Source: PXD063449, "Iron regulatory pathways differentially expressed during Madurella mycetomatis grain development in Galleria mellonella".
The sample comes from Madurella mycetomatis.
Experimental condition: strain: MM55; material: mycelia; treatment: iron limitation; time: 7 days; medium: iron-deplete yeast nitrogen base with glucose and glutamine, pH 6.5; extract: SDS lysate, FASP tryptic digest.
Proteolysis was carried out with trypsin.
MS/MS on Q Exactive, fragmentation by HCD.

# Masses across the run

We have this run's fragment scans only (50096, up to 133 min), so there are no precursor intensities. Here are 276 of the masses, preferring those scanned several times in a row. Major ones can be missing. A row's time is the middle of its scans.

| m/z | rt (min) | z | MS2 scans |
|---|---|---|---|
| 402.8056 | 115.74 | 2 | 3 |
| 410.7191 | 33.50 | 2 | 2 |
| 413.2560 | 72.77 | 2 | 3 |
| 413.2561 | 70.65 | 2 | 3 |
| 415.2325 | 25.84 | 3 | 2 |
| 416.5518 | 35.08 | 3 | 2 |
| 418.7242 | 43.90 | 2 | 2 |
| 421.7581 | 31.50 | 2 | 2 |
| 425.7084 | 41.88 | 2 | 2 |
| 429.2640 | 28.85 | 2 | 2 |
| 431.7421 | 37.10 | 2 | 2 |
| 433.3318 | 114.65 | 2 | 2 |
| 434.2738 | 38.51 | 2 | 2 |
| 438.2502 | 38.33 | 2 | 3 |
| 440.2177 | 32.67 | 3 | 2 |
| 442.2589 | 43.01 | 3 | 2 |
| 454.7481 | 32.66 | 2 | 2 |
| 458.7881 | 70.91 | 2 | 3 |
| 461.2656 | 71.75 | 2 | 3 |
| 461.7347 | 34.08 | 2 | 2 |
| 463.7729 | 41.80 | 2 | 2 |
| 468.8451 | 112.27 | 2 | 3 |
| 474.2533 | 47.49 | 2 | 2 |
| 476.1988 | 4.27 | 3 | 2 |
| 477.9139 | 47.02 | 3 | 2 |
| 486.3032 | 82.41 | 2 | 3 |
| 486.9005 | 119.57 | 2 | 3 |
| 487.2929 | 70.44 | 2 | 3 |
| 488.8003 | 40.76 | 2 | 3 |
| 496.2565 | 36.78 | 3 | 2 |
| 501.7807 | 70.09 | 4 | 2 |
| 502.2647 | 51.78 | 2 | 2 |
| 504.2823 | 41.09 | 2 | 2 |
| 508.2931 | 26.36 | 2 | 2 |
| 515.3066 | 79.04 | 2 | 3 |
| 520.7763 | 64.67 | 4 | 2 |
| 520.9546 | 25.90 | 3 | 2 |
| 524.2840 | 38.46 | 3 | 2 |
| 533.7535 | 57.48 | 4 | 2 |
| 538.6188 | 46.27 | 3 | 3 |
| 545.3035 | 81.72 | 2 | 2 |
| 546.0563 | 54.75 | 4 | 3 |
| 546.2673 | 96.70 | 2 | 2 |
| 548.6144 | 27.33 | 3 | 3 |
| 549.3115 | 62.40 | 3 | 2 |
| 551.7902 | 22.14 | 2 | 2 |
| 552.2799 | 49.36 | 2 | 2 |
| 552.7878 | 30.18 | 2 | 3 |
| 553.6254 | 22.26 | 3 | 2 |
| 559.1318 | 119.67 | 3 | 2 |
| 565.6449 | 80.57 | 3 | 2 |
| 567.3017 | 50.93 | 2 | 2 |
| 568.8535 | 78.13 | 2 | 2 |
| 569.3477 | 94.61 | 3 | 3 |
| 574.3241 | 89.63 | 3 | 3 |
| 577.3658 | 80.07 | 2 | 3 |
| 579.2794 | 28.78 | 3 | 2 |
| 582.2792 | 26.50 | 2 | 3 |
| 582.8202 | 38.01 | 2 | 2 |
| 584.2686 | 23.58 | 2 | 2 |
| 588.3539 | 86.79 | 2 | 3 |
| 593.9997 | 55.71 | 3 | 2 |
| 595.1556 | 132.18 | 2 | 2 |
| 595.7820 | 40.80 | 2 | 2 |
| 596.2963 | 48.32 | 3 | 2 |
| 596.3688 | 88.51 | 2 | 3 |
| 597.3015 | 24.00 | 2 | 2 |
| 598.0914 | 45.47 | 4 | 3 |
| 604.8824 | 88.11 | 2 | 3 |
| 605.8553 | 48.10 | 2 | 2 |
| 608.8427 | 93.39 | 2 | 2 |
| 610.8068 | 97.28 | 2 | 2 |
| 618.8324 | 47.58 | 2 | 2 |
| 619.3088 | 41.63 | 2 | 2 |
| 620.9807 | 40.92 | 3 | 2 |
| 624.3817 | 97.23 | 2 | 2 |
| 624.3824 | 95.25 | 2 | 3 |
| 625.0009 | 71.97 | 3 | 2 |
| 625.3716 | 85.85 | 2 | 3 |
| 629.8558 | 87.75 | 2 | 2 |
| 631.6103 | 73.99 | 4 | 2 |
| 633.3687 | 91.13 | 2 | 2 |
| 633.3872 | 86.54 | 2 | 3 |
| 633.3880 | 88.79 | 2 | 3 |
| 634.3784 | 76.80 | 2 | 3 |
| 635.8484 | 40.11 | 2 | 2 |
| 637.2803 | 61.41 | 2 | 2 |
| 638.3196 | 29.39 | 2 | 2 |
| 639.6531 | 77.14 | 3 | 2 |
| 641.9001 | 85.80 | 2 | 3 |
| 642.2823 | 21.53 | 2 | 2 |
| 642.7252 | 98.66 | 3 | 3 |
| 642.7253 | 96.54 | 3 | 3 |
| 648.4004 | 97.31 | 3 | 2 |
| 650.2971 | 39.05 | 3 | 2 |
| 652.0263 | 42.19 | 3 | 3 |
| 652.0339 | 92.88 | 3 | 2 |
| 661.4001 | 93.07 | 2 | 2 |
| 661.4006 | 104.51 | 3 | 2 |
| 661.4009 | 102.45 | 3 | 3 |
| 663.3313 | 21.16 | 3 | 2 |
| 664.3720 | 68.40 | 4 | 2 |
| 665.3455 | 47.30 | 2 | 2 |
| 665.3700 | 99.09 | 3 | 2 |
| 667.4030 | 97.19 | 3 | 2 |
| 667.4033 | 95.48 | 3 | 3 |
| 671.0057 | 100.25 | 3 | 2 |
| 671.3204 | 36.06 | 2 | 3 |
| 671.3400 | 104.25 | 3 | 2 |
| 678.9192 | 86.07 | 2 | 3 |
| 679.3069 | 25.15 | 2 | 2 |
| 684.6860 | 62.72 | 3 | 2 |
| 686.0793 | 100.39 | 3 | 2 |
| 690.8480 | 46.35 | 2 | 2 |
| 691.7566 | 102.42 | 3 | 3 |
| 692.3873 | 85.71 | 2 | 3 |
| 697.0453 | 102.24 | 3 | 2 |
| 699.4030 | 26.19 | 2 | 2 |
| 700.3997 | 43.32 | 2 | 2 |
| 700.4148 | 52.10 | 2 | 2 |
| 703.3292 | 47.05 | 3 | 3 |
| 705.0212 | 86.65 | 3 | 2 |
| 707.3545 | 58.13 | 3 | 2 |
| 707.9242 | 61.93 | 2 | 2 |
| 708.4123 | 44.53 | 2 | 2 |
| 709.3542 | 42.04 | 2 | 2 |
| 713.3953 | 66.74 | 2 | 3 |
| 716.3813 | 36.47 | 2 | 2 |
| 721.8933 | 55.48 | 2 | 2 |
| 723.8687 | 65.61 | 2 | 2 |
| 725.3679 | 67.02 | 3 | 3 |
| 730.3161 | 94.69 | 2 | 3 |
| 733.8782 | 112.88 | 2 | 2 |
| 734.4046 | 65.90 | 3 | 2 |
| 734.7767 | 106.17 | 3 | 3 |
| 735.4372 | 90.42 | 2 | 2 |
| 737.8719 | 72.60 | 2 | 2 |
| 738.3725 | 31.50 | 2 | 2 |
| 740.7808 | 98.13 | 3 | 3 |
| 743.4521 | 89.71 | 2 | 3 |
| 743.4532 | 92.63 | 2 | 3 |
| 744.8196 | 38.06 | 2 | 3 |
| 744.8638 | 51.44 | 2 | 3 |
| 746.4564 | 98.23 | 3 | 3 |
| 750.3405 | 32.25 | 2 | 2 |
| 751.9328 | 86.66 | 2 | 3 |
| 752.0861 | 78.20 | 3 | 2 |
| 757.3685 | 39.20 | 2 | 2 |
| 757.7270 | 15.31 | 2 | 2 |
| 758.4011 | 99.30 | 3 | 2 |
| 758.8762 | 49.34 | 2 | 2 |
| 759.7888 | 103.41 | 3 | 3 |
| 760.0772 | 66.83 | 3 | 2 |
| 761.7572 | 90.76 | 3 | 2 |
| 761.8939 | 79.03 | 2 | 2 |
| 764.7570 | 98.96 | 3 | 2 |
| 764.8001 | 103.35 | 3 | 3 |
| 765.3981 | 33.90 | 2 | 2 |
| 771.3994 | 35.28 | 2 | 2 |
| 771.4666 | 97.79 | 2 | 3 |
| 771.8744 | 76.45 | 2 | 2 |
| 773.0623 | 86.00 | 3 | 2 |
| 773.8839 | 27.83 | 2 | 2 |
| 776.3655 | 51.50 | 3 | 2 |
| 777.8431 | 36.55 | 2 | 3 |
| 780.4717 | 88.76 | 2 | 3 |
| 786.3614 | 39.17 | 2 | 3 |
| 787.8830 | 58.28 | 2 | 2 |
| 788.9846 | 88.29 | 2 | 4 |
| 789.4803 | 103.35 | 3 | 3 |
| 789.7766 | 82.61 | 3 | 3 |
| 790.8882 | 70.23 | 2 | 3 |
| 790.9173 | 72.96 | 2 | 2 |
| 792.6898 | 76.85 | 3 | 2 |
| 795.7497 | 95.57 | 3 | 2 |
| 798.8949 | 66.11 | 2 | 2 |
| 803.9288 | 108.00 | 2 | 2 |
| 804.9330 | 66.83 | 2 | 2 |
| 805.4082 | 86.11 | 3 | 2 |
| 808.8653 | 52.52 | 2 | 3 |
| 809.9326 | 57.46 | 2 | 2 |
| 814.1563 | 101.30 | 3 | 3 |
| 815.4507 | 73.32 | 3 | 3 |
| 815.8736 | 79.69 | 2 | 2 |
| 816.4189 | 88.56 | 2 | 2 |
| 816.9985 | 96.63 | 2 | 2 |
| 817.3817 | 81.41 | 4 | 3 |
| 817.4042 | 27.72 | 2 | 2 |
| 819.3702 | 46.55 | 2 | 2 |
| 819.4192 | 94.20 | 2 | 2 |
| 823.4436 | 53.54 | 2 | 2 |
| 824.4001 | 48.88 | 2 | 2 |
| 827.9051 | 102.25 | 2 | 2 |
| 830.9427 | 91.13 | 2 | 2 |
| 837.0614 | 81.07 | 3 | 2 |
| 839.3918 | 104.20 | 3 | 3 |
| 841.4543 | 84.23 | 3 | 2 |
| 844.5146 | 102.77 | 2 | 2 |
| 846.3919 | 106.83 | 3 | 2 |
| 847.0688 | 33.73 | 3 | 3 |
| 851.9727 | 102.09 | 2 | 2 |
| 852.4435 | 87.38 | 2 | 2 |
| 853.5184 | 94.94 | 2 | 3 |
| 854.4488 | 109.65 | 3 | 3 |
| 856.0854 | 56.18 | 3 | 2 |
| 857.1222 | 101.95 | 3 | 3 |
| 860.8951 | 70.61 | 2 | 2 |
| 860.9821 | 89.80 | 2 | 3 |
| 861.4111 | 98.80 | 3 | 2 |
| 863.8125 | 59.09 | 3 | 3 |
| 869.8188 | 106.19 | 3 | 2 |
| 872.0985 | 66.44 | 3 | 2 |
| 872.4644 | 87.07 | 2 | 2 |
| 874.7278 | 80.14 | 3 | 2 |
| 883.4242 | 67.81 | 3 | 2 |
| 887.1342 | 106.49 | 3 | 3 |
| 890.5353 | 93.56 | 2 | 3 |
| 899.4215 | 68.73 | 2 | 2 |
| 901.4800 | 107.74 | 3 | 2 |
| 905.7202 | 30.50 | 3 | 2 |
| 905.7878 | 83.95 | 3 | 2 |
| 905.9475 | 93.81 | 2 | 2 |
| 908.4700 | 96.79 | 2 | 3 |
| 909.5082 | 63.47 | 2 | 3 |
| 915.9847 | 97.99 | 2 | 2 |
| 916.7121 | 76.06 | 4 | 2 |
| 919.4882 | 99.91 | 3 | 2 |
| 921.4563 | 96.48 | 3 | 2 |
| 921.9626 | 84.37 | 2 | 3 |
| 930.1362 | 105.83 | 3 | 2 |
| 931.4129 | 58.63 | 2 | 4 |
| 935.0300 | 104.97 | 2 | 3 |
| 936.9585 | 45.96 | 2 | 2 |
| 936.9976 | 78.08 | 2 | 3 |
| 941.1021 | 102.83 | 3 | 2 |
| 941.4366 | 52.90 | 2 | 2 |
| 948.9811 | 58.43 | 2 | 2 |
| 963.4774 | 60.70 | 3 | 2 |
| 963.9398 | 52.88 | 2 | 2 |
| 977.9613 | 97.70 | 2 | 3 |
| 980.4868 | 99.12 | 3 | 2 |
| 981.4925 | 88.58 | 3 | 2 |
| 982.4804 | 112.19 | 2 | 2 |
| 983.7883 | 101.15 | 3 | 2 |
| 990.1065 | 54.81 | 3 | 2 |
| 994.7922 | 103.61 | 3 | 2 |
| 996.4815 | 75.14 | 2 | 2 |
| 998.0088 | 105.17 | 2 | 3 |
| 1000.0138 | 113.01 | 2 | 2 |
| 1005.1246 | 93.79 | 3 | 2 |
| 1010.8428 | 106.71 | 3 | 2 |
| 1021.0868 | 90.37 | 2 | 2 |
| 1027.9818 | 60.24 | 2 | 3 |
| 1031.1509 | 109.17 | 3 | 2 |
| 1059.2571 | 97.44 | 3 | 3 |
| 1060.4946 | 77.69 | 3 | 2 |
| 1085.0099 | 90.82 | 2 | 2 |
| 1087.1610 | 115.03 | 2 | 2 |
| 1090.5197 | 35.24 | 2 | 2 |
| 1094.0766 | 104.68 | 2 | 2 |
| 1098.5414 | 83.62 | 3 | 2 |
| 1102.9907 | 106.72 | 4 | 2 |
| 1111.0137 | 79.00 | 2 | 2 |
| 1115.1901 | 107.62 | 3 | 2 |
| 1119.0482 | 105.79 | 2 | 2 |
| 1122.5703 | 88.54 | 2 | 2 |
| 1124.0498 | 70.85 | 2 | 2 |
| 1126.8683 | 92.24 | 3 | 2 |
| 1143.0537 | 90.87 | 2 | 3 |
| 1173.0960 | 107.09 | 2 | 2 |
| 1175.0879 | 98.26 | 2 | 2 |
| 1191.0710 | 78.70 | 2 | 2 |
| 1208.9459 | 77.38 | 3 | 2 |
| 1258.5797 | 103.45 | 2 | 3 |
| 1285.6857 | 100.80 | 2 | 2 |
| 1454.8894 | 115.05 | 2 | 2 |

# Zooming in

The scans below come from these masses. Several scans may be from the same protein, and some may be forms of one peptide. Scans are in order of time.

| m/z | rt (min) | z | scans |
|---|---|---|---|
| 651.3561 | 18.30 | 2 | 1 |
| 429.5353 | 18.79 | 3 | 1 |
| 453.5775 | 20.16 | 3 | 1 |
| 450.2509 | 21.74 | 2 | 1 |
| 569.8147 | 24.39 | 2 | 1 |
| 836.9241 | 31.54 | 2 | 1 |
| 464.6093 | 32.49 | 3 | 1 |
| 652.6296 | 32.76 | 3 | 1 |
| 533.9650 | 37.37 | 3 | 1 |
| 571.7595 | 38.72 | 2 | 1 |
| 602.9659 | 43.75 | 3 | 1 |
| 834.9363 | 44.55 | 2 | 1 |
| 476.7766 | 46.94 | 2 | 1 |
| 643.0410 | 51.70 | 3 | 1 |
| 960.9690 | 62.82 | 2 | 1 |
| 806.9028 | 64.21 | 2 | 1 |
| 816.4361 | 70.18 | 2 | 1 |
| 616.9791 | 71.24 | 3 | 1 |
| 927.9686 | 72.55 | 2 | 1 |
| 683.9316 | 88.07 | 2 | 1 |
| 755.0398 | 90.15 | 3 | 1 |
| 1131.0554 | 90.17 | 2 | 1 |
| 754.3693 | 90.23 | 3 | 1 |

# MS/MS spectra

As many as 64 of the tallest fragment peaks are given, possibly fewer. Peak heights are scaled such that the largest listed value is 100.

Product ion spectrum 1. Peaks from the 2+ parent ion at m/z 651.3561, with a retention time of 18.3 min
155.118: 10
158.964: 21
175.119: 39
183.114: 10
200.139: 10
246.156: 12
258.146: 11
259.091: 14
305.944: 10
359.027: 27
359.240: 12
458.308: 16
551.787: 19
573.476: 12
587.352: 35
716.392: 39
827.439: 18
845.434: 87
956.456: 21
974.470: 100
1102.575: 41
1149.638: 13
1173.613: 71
Putative IDs:
1) KAKEEEEVIAR (prob. 99%)
Source protein: Reticulocyte-binding protein 2 a (MMYC01_210683, A0A175VND3)
Explained peaks: {"175.119": "y1", "183.114": "b2-NH3", "200.139": "b2", "246.156": "y2", "258.146": "int(KE)", "259.091": "int(EE)", "359.240": "y3", "458.308": "y4", "551.787": "y9++", "587.352": "y5", "716.392": "y6", "845.434": "y7", "974.470": "y8", "1102.575": "y9", "1173.613": "y10"}

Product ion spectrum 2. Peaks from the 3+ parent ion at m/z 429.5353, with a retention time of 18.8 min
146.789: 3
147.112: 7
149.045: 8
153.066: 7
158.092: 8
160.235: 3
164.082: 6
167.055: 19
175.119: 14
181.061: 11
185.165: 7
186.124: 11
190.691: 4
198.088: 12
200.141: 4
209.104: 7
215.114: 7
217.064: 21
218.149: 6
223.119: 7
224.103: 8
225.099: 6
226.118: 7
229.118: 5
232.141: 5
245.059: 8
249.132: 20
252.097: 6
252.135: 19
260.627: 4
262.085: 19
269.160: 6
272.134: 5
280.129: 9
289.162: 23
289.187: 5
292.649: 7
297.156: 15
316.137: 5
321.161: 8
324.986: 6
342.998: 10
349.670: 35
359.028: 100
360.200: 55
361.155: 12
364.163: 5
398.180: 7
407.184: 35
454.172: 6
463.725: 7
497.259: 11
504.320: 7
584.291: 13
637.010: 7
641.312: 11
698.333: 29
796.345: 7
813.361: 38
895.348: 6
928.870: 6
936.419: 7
Putative IDs: no confident match

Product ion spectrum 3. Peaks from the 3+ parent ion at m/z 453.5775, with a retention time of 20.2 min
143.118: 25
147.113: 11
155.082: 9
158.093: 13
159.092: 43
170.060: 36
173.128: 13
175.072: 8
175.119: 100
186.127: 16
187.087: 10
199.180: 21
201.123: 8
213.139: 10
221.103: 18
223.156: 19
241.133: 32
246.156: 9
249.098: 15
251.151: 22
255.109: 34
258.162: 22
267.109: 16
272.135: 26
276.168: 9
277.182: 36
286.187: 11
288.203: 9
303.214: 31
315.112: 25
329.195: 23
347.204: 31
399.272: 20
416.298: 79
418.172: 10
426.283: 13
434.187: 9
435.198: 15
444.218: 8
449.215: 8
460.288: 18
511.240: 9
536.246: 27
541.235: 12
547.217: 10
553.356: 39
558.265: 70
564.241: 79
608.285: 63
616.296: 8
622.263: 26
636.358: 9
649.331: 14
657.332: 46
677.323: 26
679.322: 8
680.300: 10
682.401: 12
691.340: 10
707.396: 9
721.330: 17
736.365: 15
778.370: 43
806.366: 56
Putative IDs:
1) DRYELEHLKR (prob. 99%)
Source protein: Reticulocyte-binding protein 2 a (MMYC01_210683, A0A175VND3)
Explained peaks: {"158.093": "y1-NH3", "175.119": "y1", "255.109": "b2-NH3", "272.135": "b2", "277.182": "y4++", "286.187": "y2-NH3", "303.214": "y2", "399.272": "y3-NH3", "416.298": "y3", "418.172": "b3-NH3", "435.198": "b3", "449.215": "int(RYE)", "536.246": "a4", "547.217": "b4-NH3", "553.356": "y4", "564.241": "b4", "649.331": "a5", "677.323": "b5", "682.401": "y5", "778.370": "a6", "806.366": "b6"}

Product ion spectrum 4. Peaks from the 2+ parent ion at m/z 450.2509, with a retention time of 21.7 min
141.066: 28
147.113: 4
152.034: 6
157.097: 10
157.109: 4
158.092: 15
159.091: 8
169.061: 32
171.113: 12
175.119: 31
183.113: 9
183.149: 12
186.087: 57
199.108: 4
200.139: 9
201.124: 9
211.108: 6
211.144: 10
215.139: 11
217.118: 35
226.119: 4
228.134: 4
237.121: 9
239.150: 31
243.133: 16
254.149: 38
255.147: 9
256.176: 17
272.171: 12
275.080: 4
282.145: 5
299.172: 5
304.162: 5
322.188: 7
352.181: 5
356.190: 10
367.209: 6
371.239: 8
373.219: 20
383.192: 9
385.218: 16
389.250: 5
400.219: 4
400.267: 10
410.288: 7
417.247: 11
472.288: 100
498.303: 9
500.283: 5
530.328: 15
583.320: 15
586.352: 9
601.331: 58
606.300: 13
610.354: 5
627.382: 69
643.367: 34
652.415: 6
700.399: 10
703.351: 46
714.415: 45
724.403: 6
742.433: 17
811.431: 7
Putative IDs:
1) AGAVSPEIR (prob. 30%)
2) AGASVPEIR (prob. 10%)
These differ by one swap of neighbours.
Explained peaks for the leading candidate: {"157.109": "y1-H2O", "158.092": "y1-NH3", "175.119": "y1", "299.172": "b4", "400.219": "y3-NH3", "417.247": "y3", "583.320": "y5-H2O", "601.331": "y5", "700.399": "y6", "811.431": "y8-NH3"}

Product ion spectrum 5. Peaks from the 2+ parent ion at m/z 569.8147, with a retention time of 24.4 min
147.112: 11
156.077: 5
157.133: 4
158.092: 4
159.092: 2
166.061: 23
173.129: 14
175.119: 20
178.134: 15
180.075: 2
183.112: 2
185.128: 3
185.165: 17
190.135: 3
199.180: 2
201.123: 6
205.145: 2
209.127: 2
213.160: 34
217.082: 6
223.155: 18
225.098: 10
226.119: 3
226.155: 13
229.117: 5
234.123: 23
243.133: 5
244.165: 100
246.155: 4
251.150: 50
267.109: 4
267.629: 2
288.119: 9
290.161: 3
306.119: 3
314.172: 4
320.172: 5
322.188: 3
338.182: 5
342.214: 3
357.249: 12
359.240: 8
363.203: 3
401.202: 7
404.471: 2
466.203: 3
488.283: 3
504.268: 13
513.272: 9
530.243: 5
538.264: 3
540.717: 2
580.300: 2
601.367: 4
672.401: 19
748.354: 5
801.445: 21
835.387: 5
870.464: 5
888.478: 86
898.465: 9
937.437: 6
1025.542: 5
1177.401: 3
Putative IDs:
1) LHSEALELAR (prob. 99%)
Source protein: Reticulocyte-binding protein 2 a (MMYC01_210683, A0A175VND3)
Explained peaks: {"157.133": "int(AL-CO)", "158.092": "y1-NH3", "175.119": "y1", "185.128": "int(AL)", "217.082": "int(SE)", "223.155": "a2", "225.098": "int(HS)", "243.133": "int(LE)", "246.155": "y2", "251.150": "b2", "288.119": "int(SEA)", "314.172": "int(EAL)", "320.172": "b3-H2O", "338.182": "b3", "342.214": "y3-NH3", "359.240": "y3", "401.202": "int(SEAL)", "488.283": "y4", "504.268": "y9-H2O++", "513.272": "y9++", "538.264": "b5", "601.367": "y5", "672.401": "y6", "801.445": "y7", "870.464": "y8-H2O", "888.478": "y8", "1025.542": "y9"}

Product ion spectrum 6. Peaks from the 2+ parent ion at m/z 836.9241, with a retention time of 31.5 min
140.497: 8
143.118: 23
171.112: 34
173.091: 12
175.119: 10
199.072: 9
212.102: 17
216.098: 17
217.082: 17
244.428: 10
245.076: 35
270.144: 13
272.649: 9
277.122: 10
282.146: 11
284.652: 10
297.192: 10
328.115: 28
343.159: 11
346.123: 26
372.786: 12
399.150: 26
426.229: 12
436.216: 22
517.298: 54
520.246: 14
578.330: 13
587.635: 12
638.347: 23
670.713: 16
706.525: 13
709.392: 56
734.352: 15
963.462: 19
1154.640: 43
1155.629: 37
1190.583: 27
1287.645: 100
Putative IDs:
1) AVSQPGGLQTGTTWNR (prob. 90%)
Source protein: Secretory component protein SHR3 (MMYC01_206342, A0A175W395)
Explained peaks: {"143.118": "a2", "171.112": "b2", "175.119": "y1", "212.102": "int(PGG)", "734.352": "y6", "963.462": "y8", "1190.583": "y11", "1287.645": "y12"}

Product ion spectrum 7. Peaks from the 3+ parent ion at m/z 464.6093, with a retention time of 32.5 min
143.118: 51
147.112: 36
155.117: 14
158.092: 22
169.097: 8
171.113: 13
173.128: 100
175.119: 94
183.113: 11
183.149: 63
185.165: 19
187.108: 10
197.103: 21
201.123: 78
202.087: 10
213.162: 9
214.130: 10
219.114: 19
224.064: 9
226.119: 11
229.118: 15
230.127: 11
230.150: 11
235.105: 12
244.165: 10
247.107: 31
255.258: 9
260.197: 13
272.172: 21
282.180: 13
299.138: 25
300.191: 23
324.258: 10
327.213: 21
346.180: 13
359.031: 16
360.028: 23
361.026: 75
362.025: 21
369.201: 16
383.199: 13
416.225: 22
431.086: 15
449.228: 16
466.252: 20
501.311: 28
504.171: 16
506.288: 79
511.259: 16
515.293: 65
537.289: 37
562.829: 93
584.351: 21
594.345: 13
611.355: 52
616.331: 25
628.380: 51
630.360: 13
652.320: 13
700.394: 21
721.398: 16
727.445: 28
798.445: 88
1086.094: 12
Putative IDs:
1) GIPIGRPAEVNLR (prob. 99%)
Source protein: SURF1-like protein (MMYC01_202061, A0A175WCJ3)
Explained peaks: {"143.118": "a2", "158.092": "y1-NH3", "171.113": "b2", "175.119": "y1", "327.213": "int(IGR)", "501.311": "y4", "506.288": "y9++", "562.829": "y10++", "611.355": "y11++", "630.360": "y5", "798.445": "y7"}

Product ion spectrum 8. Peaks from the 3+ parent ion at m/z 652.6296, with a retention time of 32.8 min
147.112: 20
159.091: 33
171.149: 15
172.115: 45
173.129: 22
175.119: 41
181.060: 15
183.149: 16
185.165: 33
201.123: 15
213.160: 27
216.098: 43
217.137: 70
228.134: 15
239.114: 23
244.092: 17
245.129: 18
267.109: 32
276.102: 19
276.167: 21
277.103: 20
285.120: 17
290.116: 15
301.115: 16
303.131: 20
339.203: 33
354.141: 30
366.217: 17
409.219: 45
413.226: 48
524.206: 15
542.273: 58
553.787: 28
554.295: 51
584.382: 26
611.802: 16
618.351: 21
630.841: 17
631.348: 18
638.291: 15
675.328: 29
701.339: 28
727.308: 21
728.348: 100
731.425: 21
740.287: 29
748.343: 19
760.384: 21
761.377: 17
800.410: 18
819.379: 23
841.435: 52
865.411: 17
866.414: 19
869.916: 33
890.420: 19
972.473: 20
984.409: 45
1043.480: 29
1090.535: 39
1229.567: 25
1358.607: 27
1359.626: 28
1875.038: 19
Putative IDs:
1) MLSEHEQEMLWEHTR (prob. 99%)
Source protein: Reticulocyte-binding protein 2 a (MMYC01_210683, A0A175VND3)
Explained peaks: {"159.091": "imm. W", "175.119": "y1", "217.137": "a2", "245.129": "b2", "276.167": "y2", "354.141": "int(SEH)", "413.226": "y3", "524.206": "int(EHEQ)", "542.273": "y4", "727.308": "b6", "728.348": "y5", "748.343": "y11++", "841.435": "y6", "972.473": "y7", "984.409": "b8", "1229.567": "y9", "1358.607": "y10"}

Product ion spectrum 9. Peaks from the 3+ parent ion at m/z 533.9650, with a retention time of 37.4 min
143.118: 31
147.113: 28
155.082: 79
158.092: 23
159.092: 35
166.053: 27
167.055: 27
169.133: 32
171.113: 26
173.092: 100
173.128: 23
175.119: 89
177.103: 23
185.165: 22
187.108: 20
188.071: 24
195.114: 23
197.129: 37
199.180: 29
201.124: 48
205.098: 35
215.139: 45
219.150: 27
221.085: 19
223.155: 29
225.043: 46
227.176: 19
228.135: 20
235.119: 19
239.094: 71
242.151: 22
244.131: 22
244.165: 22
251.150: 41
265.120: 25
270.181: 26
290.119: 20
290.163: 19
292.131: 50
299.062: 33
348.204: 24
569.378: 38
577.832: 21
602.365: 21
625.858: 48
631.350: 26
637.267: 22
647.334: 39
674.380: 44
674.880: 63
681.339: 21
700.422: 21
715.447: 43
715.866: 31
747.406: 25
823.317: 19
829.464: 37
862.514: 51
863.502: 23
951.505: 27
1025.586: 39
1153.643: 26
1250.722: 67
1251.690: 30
Putative IDs:
1) GPPPPGPHFIQTVVR as its M+1 isotope (prob. 99%)
Source protein: Reticulocyte-binding protein 2 a (MMYC01_210683, A0A175VND3)
Explained peaks: {"155.082": "b2", "158.092": "y1-NH3", "175.119": "y1", "602.365": "y5", "625.858": "y11++", "674.380": "y12++", "674.880": "y12++ 13C", "715.447": "y6", "862.514": "y7", "1153.643": "y10"}

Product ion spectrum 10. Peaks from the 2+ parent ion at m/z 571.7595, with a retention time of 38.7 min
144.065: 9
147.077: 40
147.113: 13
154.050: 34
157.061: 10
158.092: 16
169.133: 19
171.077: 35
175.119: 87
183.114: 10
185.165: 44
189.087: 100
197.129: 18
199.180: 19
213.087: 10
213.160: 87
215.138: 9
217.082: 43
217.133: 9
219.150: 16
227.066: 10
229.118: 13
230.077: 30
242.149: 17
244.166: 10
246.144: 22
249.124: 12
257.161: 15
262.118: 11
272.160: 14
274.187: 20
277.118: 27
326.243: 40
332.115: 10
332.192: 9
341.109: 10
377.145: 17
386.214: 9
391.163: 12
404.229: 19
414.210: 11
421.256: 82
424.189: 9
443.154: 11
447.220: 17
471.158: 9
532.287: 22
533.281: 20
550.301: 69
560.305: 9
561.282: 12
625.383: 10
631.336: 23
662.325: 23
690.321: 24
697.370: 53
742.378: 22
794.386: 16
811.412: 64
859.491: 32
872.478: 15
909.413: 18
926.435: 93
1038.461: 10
Putative IDs:
1) SEDNFEFVR (prob. 99%)
Source protein: Reticulocyte-binding protein 2 a (MMYC01_210683, A0A175VND3)
Explained peaks: {"158.092": "y1-NH3", "175.119": "y1", "189.087": "a2", "217.082": "b2", "230.077": "int(DN)", "249.124": "int(FE-CO)", "257.161": "y2-NH3", "262.118": "int(NF)", "274.187": "y2", "277.118": "int(FE)", "377.145": "int(DNF)", "391.163": "int(NFE)", "404.229": "y3-NH3", "421.256": "y3", "424.189": "int(FEF)", "532.287": "y4-H2O", "550.301": "y4", "697.370": "y5", "794.386": "y6-NH3", "811.412": "y6", "909.413": "y7-NH3", "926.435": "y7", "1038.461": "y8-NH3"}

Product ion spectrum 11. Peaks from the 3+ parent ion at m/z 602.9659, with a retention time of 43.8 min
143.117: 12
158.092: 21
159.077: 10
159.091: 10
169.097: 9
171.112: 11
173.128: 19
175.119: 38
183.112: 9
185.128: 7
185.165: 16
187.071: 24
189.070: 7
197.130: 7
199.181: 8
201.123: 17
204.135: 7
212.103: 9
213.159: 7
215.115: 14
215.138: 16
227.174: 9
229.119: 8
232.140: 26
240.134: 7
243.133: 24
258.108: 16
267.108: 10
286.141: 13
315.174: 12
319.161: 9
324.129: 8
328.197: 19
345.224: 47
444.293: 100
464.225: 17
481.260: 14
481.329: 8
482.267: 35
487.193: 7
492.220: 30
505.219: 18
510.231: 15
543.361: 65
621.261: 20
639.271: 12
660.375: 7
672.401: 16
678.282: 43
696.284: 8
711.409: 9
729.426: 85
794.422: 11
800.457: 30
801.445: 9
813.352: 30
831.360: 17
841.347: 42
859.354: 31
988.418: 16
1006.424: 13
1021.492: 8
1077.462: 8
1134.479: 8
Putative IDs:
1) EGSVHEGYFAGEVVLGR as its M+1 isotope (prob. 99%)
Source protein: Secretory component protein SHR3 (MMYC01_206342, A0A175W395)
Explained peaks: {"143.117": "int(LG-CO)", "158.092": "y1-NH3", "159.077": "a2", "171.112": "int(LG)", "175.119": "y1", "185.165": "int(VL-CO)", "187.071": "b2", "201.123": "int(EV-CO)", "213.159": "int(VL)", "215.115": "y2-NH3", "229.119": "int(EV)", "232.140": "y2", "258.108": "int(AGE)", "267.108": "int(HE)", "286.141": "int(GEV)", "324.129": "int(HEG)", "328.197": "y3-NH3", "345.224": "y3", "444.293": "y4", "487.193": "int(HEGY)", "492.220": "b5-H2O", "510.231": "b5", "543.361": "y5", "621.261": "b6-H2O", "639.271": "b6", "672.401": "y6", "678.282": "b7-H2O", "696.284": "b7", "711.409": "y7-H2O", "729.426": "y7", "800.457": "y8", "831.360": "a8", "841.347": "b8-H2O", "859.354": "b8", "988.418": "b9-H2O", "1006.424": "b9", "1077.462": "b10", "1134.479": "b11"}

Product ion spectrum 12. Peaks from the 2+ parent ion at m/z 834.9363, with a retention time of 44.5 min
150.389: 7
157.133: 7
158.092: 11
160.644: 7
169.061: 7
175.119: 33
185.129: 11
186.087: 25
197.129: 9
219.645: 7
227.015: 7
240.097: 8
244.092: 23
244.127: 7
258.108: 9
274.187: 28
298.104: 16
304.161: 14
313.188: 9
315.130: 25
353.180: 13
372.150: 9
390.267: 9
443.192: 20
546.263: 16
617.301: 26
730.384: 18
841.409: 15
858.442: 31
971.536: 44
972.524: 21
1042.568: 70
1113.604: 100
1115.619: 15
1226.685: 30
Putative IDs:
1) ANEQLAALQLANQER (prob. 99%)
Source protein: Reticulocyte-binding protein 2 a (MMYC01_210683, A0A175VND3)
Explained peaks: {"157.133": "int(LA-CO)", "158.092": "a2", "169.061": "b2-NH3", "175.119": "y1", "185.129": "int(LA)", "186.087": "b2", "240.097": "int(EQ-H2O)", "244.092": "int(NE)", "258.108": "int(EQ)", "298.104": "b3-NH3", "304.161": "y2", "313.188": "int(QLA)", "315.130": "b3", "372.150": "int(NEQ)", "443.192": "b4", "546.263": "y4", "617.301": "y5", "730.384": "y6", "841.409": "y7-NH3", "858.442": "y7", "1042.568": "y9", "1113.604": "y10", "1226.685": "y11"}

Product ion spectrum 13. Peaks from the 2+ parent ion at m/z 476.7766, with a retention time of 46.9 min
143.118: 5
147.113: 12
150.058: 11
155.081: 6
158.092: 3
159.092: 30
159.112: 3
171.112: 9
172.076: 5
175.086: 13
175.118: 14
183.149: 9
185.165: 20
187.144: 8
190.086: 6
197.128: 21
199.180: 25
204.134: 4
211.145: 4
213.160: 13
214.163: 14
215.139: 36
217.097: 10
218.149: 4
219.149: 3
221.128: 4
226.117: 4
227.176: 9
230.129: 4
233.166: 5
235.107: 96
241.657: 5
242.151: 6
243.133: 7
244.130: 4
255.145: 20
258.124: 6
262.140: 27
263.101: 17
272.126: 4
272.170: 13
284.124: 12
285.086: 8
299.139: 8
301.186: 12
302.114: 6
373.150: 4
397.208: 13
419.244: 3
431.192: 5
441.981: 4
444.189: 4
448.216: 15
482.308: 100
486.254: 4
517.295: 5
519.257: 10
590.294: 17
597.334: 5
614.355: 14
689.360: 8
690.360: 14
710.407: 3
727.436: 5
Putative IDs:
1) ELLDPLPR (prob. 65%)
Source protein: Brevianamide F synthase (MMYC01_209074, A0A175VWF0), if the peptide is right
Explained peaks: {"158.092": "y1-NH3", "175.118": "y1", "215.139": "a2", "241.657": "y4++", "243.133": "b2", "255.145": "y2-NH3", "272.170": "y2", "482.308": "y4", "597.334": "y5"}

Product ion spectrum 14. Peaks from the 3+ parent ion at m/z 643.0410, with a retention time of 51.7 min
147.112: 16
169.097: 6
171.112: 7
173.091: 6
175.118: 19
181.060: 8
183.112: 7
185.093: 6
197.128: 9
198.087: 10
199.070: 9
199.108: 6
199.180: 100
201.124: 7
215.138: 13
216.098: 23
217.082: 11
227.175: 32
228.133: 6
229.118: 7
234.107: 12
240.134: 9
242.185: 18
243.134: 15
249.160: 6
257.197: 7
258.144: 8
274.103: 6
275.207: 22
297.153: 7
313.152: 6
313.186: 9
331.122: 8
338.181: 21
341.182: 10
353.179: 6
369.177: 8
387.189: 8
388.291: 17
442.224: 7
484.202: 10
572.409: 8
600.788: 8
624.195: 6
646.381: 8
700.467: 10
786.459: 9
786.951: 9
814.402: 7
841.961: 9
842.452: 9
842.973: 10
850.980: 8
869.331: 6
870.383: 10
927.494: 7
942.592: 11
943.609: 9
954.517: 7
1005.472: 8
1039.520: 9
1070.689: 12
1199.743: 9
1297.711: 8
Putative IDs:
1) LIESGLDEKEIQAILKK (prob. 99%)
Source protein: Reticulocyte-binding protein 2 a (MMYC01_210683, A0A175VND3)
Explained peaks: {"147.112": "y1", "199.180": "a2", "227.175": "b2", "240.134": "int(SGL-H2O)", "257.197": "y2-H2O", "258.144": "int(SGL)", "274.103": "int(ESG)", "275.207": "y2", "313.186": "int(IQA)", "369.177": "int(EKE-H2O)", "387.189": "int(EKE)", "388.291": "y3", "572.409": "y5", "700.467": "y6", "786.459": "y14++", "841.961": "y15-H2O++", "842.452": "y15-NH3++", "850.980": "y15++", "942.592": "y8", "1070.689": "y9", "1199.743": "y10", "1297.711": "y11-NH3"}

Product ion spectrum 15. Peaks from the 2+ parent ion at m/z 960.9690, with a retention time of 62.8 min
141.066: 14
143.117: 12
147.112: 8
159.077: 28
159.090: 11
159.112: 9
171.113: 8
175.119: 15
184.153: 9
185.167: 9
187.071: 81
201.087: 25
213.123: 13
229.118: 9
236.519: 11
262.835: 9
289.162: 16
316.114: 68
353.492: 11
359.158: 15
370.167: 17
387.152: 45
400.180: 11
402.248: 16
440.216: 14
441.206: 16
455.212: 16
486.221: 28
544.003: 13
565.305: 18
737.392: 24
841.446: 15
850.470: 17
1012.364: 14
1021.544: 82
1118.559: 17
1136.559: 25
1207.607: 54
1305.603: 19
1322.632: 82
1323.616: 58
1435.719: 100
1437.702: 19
Putative IDs:
1) GEEAVIDADGNITAYLNR (prob. 99%)
Source protein: Replication factor A protein 3 (MMYC01_200693, A0A175WFA9)
Explained peaks: {"143.117": "int(AV-CO)", "159.077": "a2", "171.113": "int(AV)", "175.119": "y1", "187.071": "b2", "201.087": "int(EA)", "229.118": "int(ID)", "289.162": "y2", "316.114": "b3", "359.158": "a4", "387.152": "b4", "400.180": "int(DGNI)", "402.248": "y3", "486.221": "b5", "565.305": "y4", "737.392": "y6", "1021.544": "y9", "1118.559": "y10-H2O", "1136.559": "y10", "1207.607": "y11", "1305.603": "y12-NH3", "1322.632": "y12", "1435.719": "y13"}

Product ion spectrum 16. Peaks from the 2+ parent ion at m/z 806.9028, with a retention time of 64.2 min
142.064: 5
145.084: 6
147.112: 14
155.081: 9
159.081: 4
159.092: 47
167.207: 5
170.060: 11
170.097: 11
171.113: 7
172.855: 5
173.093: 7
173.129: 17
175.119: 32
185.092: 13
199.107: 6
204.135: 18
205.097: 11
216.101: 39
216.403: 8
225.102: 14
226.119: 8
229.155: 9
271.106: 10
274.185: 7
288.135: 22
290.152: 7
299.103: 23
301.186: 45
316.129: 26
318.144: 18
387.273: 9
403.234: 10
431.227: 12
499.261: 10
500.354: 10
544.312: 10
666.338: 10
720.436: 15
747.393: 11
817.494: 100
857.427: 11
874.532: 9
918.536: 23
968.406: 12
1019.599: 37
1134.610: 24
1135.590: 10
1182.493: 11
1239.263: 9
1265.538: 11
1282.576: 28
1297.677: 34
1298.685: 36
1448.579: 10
Putative IDs:
1) WEYDTTPGYILVR (prob. 99%)
Source protein: Reticulocyte-binding protein 2 a (MMYC01_210683, A0A175VND3)
Explained peaks: {"155.081": "int(PG)", "159.092": "imm. W", "171.113": "int(TP-CO)", "175.119": "y1", "199.107": "int(TP)", "274.185": "y2", "288.135": "a2", "316.129": "b2", "318.144": "int(PGY)", "387.273": "y3", "431.227": "int(PGYI)", "500.354": "y4", "544.312": "int(PGYIL)", "720.436": "y6", "817.494": "y7", "918.536": "y8", "1019.599": "y9", "1134.610": "y10", "1297.677": "y11", "1298.685": "y11 13C"}

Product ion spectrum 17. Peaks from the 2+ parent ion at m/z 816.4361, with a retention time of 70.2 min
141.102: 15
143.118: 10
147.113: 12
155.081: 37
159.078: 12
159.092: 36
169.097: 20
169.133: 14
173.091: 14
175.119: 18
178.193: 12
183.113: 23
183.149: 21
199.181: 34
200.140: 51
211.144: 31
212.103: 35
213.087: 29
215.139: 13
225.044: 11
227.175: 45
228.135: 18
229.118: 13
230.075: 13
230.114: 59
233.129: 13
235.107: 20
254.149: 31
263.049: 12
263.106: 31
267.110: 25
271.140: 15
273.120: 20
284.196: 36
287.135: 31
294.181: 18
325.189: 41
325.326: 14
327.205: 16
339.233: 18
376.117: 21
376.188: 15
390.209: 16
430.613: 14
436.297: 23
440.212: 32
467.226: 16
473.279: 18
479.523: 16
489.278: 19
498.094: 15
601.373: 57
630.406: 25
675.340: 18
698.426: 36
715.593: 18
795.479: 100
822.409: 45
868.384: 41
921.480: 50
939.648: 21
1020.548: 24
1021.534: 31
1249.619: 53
Putative IDs:
1) LLGVNDVVFGEVASGR (prob. 90%)
Source protein: Brevianamide F synthase (MMYC01_209074, A0A175VWF0)
Explained peaks: {"175.119": "y1", "199.181": "a2", "227.175": "b2", "271.140": "int(GVN)", "284.196": "b3", "390.209": "y4", "489.278": "y5", "675.340": "y7", "822.409": "y8", "921.480": "y9", "1020.548": "y10", "1249.619": "y12"}

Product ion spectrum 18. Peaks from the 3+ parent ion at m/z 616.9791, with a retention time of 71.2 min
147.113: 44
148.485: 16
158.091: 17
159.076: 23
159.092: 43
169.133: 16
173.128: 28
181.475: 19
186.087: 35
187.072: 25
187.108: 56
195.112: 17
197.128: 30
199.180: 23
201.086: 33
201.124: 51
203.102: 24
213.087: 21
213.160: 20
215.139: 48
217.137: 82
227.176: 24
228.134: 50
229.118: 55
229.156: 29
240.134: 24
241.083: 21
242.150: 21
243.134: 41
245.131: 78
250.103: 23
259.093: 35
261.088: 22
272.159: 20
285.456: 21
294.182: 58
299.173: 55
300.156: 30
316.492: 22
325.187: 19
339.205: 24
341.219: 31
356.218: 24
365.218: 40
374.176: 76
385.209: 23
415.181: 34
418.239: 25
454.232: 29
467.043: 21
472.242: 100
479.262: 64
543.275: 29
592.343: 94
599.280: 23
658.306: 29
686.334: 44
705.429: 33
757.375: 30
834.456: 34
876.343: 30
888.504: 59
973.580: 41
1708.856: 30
Putative IDs:
1) DVKEVDAEEELLNAFK (prob. 99%)
Source protein: Calmodulin (MMYC01_209997, A0A175VRC8)
Explained peaks: {"147.113": "y1", "187.108": "a2", "240.134": "y4++", "294.182": "y2", "299.173": "int(LNA)", "325.187": "b3-H2O", "341.219": "int(LLN)", "356.218": "int(ELL)", "365.218": "y3", "415.181": "int(EVDA)", "454.232": "b4-H2O", "472.242": "b4", "479.262": "y4", "592.343": "y5", "686.334": "b6", "705.429": "y6", "757.375": "b7"}

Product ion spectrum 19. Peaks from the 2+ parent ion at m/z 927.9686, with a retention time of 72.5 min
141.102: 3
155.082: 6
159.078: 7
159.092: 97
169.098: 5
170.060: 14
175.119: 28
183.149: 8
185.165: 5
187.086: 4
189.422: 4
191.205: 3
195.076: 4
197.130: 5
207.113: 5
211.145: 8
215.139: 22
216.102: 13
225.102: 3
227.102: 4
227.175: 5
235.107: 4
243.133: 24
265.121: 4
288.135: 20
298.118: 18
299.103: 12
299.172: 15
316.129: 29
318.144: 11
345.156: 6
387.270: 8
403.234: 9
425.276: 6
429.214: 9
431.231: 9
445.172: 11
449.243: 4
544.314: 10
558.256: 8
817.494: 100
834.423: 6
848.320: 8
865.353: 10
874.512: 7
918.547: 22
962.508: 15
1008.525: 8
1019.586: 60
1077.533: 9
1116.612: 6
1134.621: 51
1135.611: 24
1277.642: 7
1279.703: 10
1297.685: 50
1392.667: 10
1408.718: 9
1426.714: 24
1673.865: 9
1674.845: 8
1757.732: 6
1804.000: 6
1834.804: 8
Relative to scan 16, this peptide measures about 242.13 Da heavier. Recurring here: scan 16's y1, y3, y7, y8, y9, y10 and y11. Moved by the same mass: that scan's b2 to 558.256 (b4 here).
Putative IDs:
1) IEWEYDTTPGYILVR (prob. 99%)
Source protein: Reticulocyte-binding protein 2 a (MMYC01_210683, A0A175VND3)
Explained peaks: {"155.082": "int(PG)", "159.092": "imm. W", "175.119": "y1", "215.139": "a2", "227.175": "int(IL)", "243.133": "b2", "288.135": "int(EW-CO)", "298.118": "int(EW-H2O)", "316.129": "int(EW)", "318.144": "int(PGY)", "387.270": "y3", "429.214": "b3", "431.231": "int(PGYI)", "445.172": "int(EWE)", "544.314": "int(PGYIL)", "558.256": "b4", "817.494": "y7", "918.547": "y8", "1019.586": "y9", "1116.612": "y10-H2O", "1134.621": "y10", "1297.685": "y11", "1408.718": "y12-H2O", "1426.714": "y12"}

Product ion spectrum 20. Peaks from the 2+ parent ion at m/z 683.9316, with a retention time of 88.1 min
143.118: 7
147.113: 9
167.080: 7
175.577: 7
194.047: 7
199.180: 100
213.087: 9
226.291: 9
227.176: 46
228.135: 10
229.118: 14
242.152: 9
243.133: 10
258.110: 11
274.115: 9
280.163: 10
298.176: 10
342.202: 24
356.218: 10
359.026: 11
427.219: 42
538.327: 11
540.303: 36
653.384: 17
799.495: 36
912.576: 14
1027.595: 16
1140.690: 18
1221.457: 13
Putative IDs:
1) IILDLPSLELLK (prob. 90%)
Source protein: Iron-sulfur assembly protein 2 (MMYC01_208149, A0A175VT06)
Explained peaks: {"147.113": "y1", "199.180": "a2", "227.176": "b2", "229.118": "int(LD)", "243.133": "int(LE)", "280.163": "int(LPS-H2O)", "298.176": "int(LPS)", "342.202": "int(ILD)", "356.218": "int(LEL)", "427.219": "int(PSLE)", "540.303": "int(PSLEL)", "653.384": "int(PSLELL)", "799.495": "y7", "912.576": "y8", "1027.595": "y9", "1140.690": "y10"}

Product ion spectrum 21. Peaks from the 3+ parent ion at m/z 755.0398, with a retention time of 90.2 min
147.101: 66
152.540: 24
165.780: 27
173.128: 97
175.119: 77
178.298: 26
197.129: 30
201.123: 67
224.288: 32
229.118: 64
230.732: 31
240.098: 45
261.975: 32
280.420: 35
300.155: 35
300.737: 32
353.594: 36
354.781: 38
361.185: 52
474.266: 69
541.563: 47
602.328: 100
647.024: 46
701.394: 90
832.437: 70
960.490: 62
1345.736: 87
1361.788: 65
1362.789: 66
Putative IDs:
1) SLGEILTDDEVEQMVQLADR as its M+2 isotope (prob. 90%)
Source protein: Calmodulin (MMYC01_209997, A0A175VRC8)
Explained peaks: {"173.128": "a2", "175.119": "y1", "201.123": "b2", "229.118": "int(EV)", "300.155": "int(LGE)", "361.185": "y3", "474.266": "y4", "602.328": "y5", "701.394": "y6", "832.437": "y7", "960.490": "y8"}

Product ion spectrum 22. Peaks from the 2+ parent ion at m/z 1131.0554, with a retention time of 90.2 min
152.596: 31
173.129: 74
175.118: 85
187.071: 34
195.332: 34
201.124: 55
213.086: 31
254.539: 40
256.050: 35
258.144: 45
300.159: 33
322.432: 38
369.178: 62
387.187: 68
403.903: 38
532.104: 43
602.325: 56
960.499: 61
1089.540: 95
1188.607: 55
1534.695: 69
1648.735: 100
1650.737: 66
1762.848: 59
Putative IDs:
1) SLGEILTDDEVEQMVQLADR (prob. 90%)
Source protein: Calmodulin (MMYC01_209997, A0A175VRC8)
Explained peaks: {"173.129": "a2", "175.118": "y1", "187.071": "int(GE)", "201.124": "b2", "258.144": "b3", "369.178": "b4-H2O", "387.187": "b4", "602.325": "y5", "960.499": "y8", "1089.540": "y9", "1188.607": "y10", "1648.735": "y14"}

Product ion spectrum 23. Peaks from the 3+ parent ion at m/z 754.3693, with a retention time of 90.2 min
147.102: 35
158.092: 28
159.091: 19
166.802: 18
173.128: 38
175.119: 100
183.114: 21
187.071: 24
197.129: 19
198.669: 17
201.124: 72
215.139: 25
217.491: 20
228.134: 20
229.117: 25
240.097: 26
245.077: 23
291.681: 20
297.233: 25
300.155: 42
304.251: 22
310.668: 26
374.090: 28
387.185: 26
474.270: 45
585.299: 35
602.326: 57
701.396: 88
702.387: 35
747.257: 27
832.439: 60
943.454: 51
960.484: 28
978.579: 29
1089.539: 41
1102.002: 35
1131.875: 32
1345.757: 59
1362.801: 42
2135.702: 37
Same neutral mass as scan 22, at another charge and at about the same time. Recurring here: that scan's b2, b4, y1, y5, y8 and y9.
Putative IDs:
1) SLGEILTDDEVEQMVQLADR (prob. 90%)
Source protein: Calmodulin (MMYC01_209997, A0A175VRC8)
Explained peaks: {"158.092": "y1-NH3", "173.128": "a2", "175.119": "y1", "183.114": "b2-H2O", "187.071": "int(GE)", "197.129": "int(LT-H2O)", "201.124": "b2", "215.139": "int(LT)", "228.134": "int(VQ)", "229.117": "int(EV)", "245.077": "int(DE)", "300.155": "int(LGE)", "387.185": "b4", "474.270": "y4", "585.299": "y5-NH3", "602.326": "y5", "701.396": "y6", "832.439": "y7", "960.484": "y8", "1089.539": "y9"}

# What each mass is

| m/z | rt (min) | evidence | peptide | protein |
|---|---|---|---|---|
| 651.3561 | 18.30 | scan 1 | KAKEEEEVIAR | Reticulocyte-binding protein 2 a (A0A175VND3) |
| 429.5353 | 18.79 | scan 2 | unassigned | - |
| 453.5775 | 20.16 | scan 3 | DRYELEHLKR | Reticulocyte-binding protein 2 a (A0A175VND3) |
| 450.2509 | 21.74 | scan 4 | AGAVSPEIR (only a guess) | - |
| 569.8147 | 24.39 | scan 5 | LHSEALELAR | Reticulocyte-binding protein 2 a (A0A175VND3) |
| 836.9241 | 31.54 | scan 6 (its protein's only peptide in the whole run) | AVSQPGGLQTGTTWNR | Secretory component protein SHR3 (A0A175W395) (rests on one peptide) |
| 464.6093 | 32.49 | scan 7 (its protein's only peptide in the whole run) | GIPIGRPAEVNLR | SURF1-like protein (A0A175WCJ3) (rests on one peptide) |
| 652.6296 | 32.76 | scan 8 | MLSEHEQEMLWEHTR | Reticulocyte-binding protein 2 a (A0A175VND3) |
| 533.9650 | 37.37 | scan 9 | GPPPPGPHFIQTVVR as its M+1 isotope | Reticulocyte-binding protein 2 a (A0A175VND3) |
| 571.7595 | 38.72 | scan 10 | SEDNFEFVR | Reticulocyte-binding protein 2 a (A0A175VND3) |
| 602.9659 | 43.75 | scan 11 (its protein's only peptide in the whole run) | EGSVHEGYFAGEVVLGR as its M+1 isotope | Secretory component protein SHR3 (A0A175W395) (rests on one peptide) |
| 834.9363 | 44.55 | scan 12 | ANEQLAALQLANQER | Reticulocyte-binding protein 2 a (A0A175VND3) |
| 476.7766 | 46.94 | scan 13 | ELLDPLPR (uncertain) | Brevianamide F synthase (A0A175VWF0), if the peptide is right |
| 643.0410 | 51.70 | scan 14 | LIESGLDEKEIQAILKK | Reticulocyte-binding protein 2 a (A0A175VND3) |
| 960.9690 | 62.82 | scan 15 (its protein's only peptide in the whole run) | GEEAVIDADGNITAYLNR | Replication factor A protein 3 (A0A175WFA9) (rests on one peptide) |
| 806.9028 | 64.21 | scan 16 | WEYDTTPGYILVR | Reticulocyte-binding protein 2 a (A0A175VND3) |
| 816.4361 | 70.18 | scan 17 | LLGVNDVVFGEVASGR | Brevianamide F synthase (A0A175VWF0) |
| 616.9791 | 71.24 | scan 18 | DVKEVDAEEELLNAFK | Calmodulin (A0A175VRC8) |
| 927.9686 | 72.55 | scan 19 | IEWEYDTTPGYILVR | Reticulocyte-binding protein 2 a (A0A175VND3) |
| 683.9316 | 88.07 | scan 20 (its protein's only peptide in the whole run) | IILDLPSLELLK | Iron-sulfur assembly protein 2 (A0A175VT06) (rests on one peptide) |
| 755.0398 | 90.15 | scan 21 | SLGEILTDDEVEQMVQLADR as its M+2 isotope | Calmodulin (A0A175VRC8) |
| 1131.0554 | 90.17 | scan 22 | SLGEILTDDEVEQMVQLADR | Calmodulin (A0A175VRC8) |
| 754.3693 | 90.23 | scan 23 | SLGEILTDDEVEQMVQLADR | Calmodulin (A0A175VRC8) |

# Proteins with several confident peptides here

- Scans 1, 3, 5, 8, 9, 10, 12, 14, 16 and 19: 10 peptides of Reticulocyte-binding protein 2 a (MMYC01_210683, A0A175VND3). These scans cover residues 24-38, 156-170, 179-188, 211-220, 347-357, 388-404, 442-456, 458-472 and 497-505 of its 528 residues.
- Scans 6 and 11: 2 peptides of Secretory component protein SHR3 (MMYC01_206342, A0A175W395). These scans cover residues 132-147 and 149-165 of its 228 residues.
- Scans 18, 21, 22 and 23: 2 peptides of Calmodulin (MMYC01_209997, A0A175VRC8). These scans cover residues 72-87 and 108-127 of its 143 residues.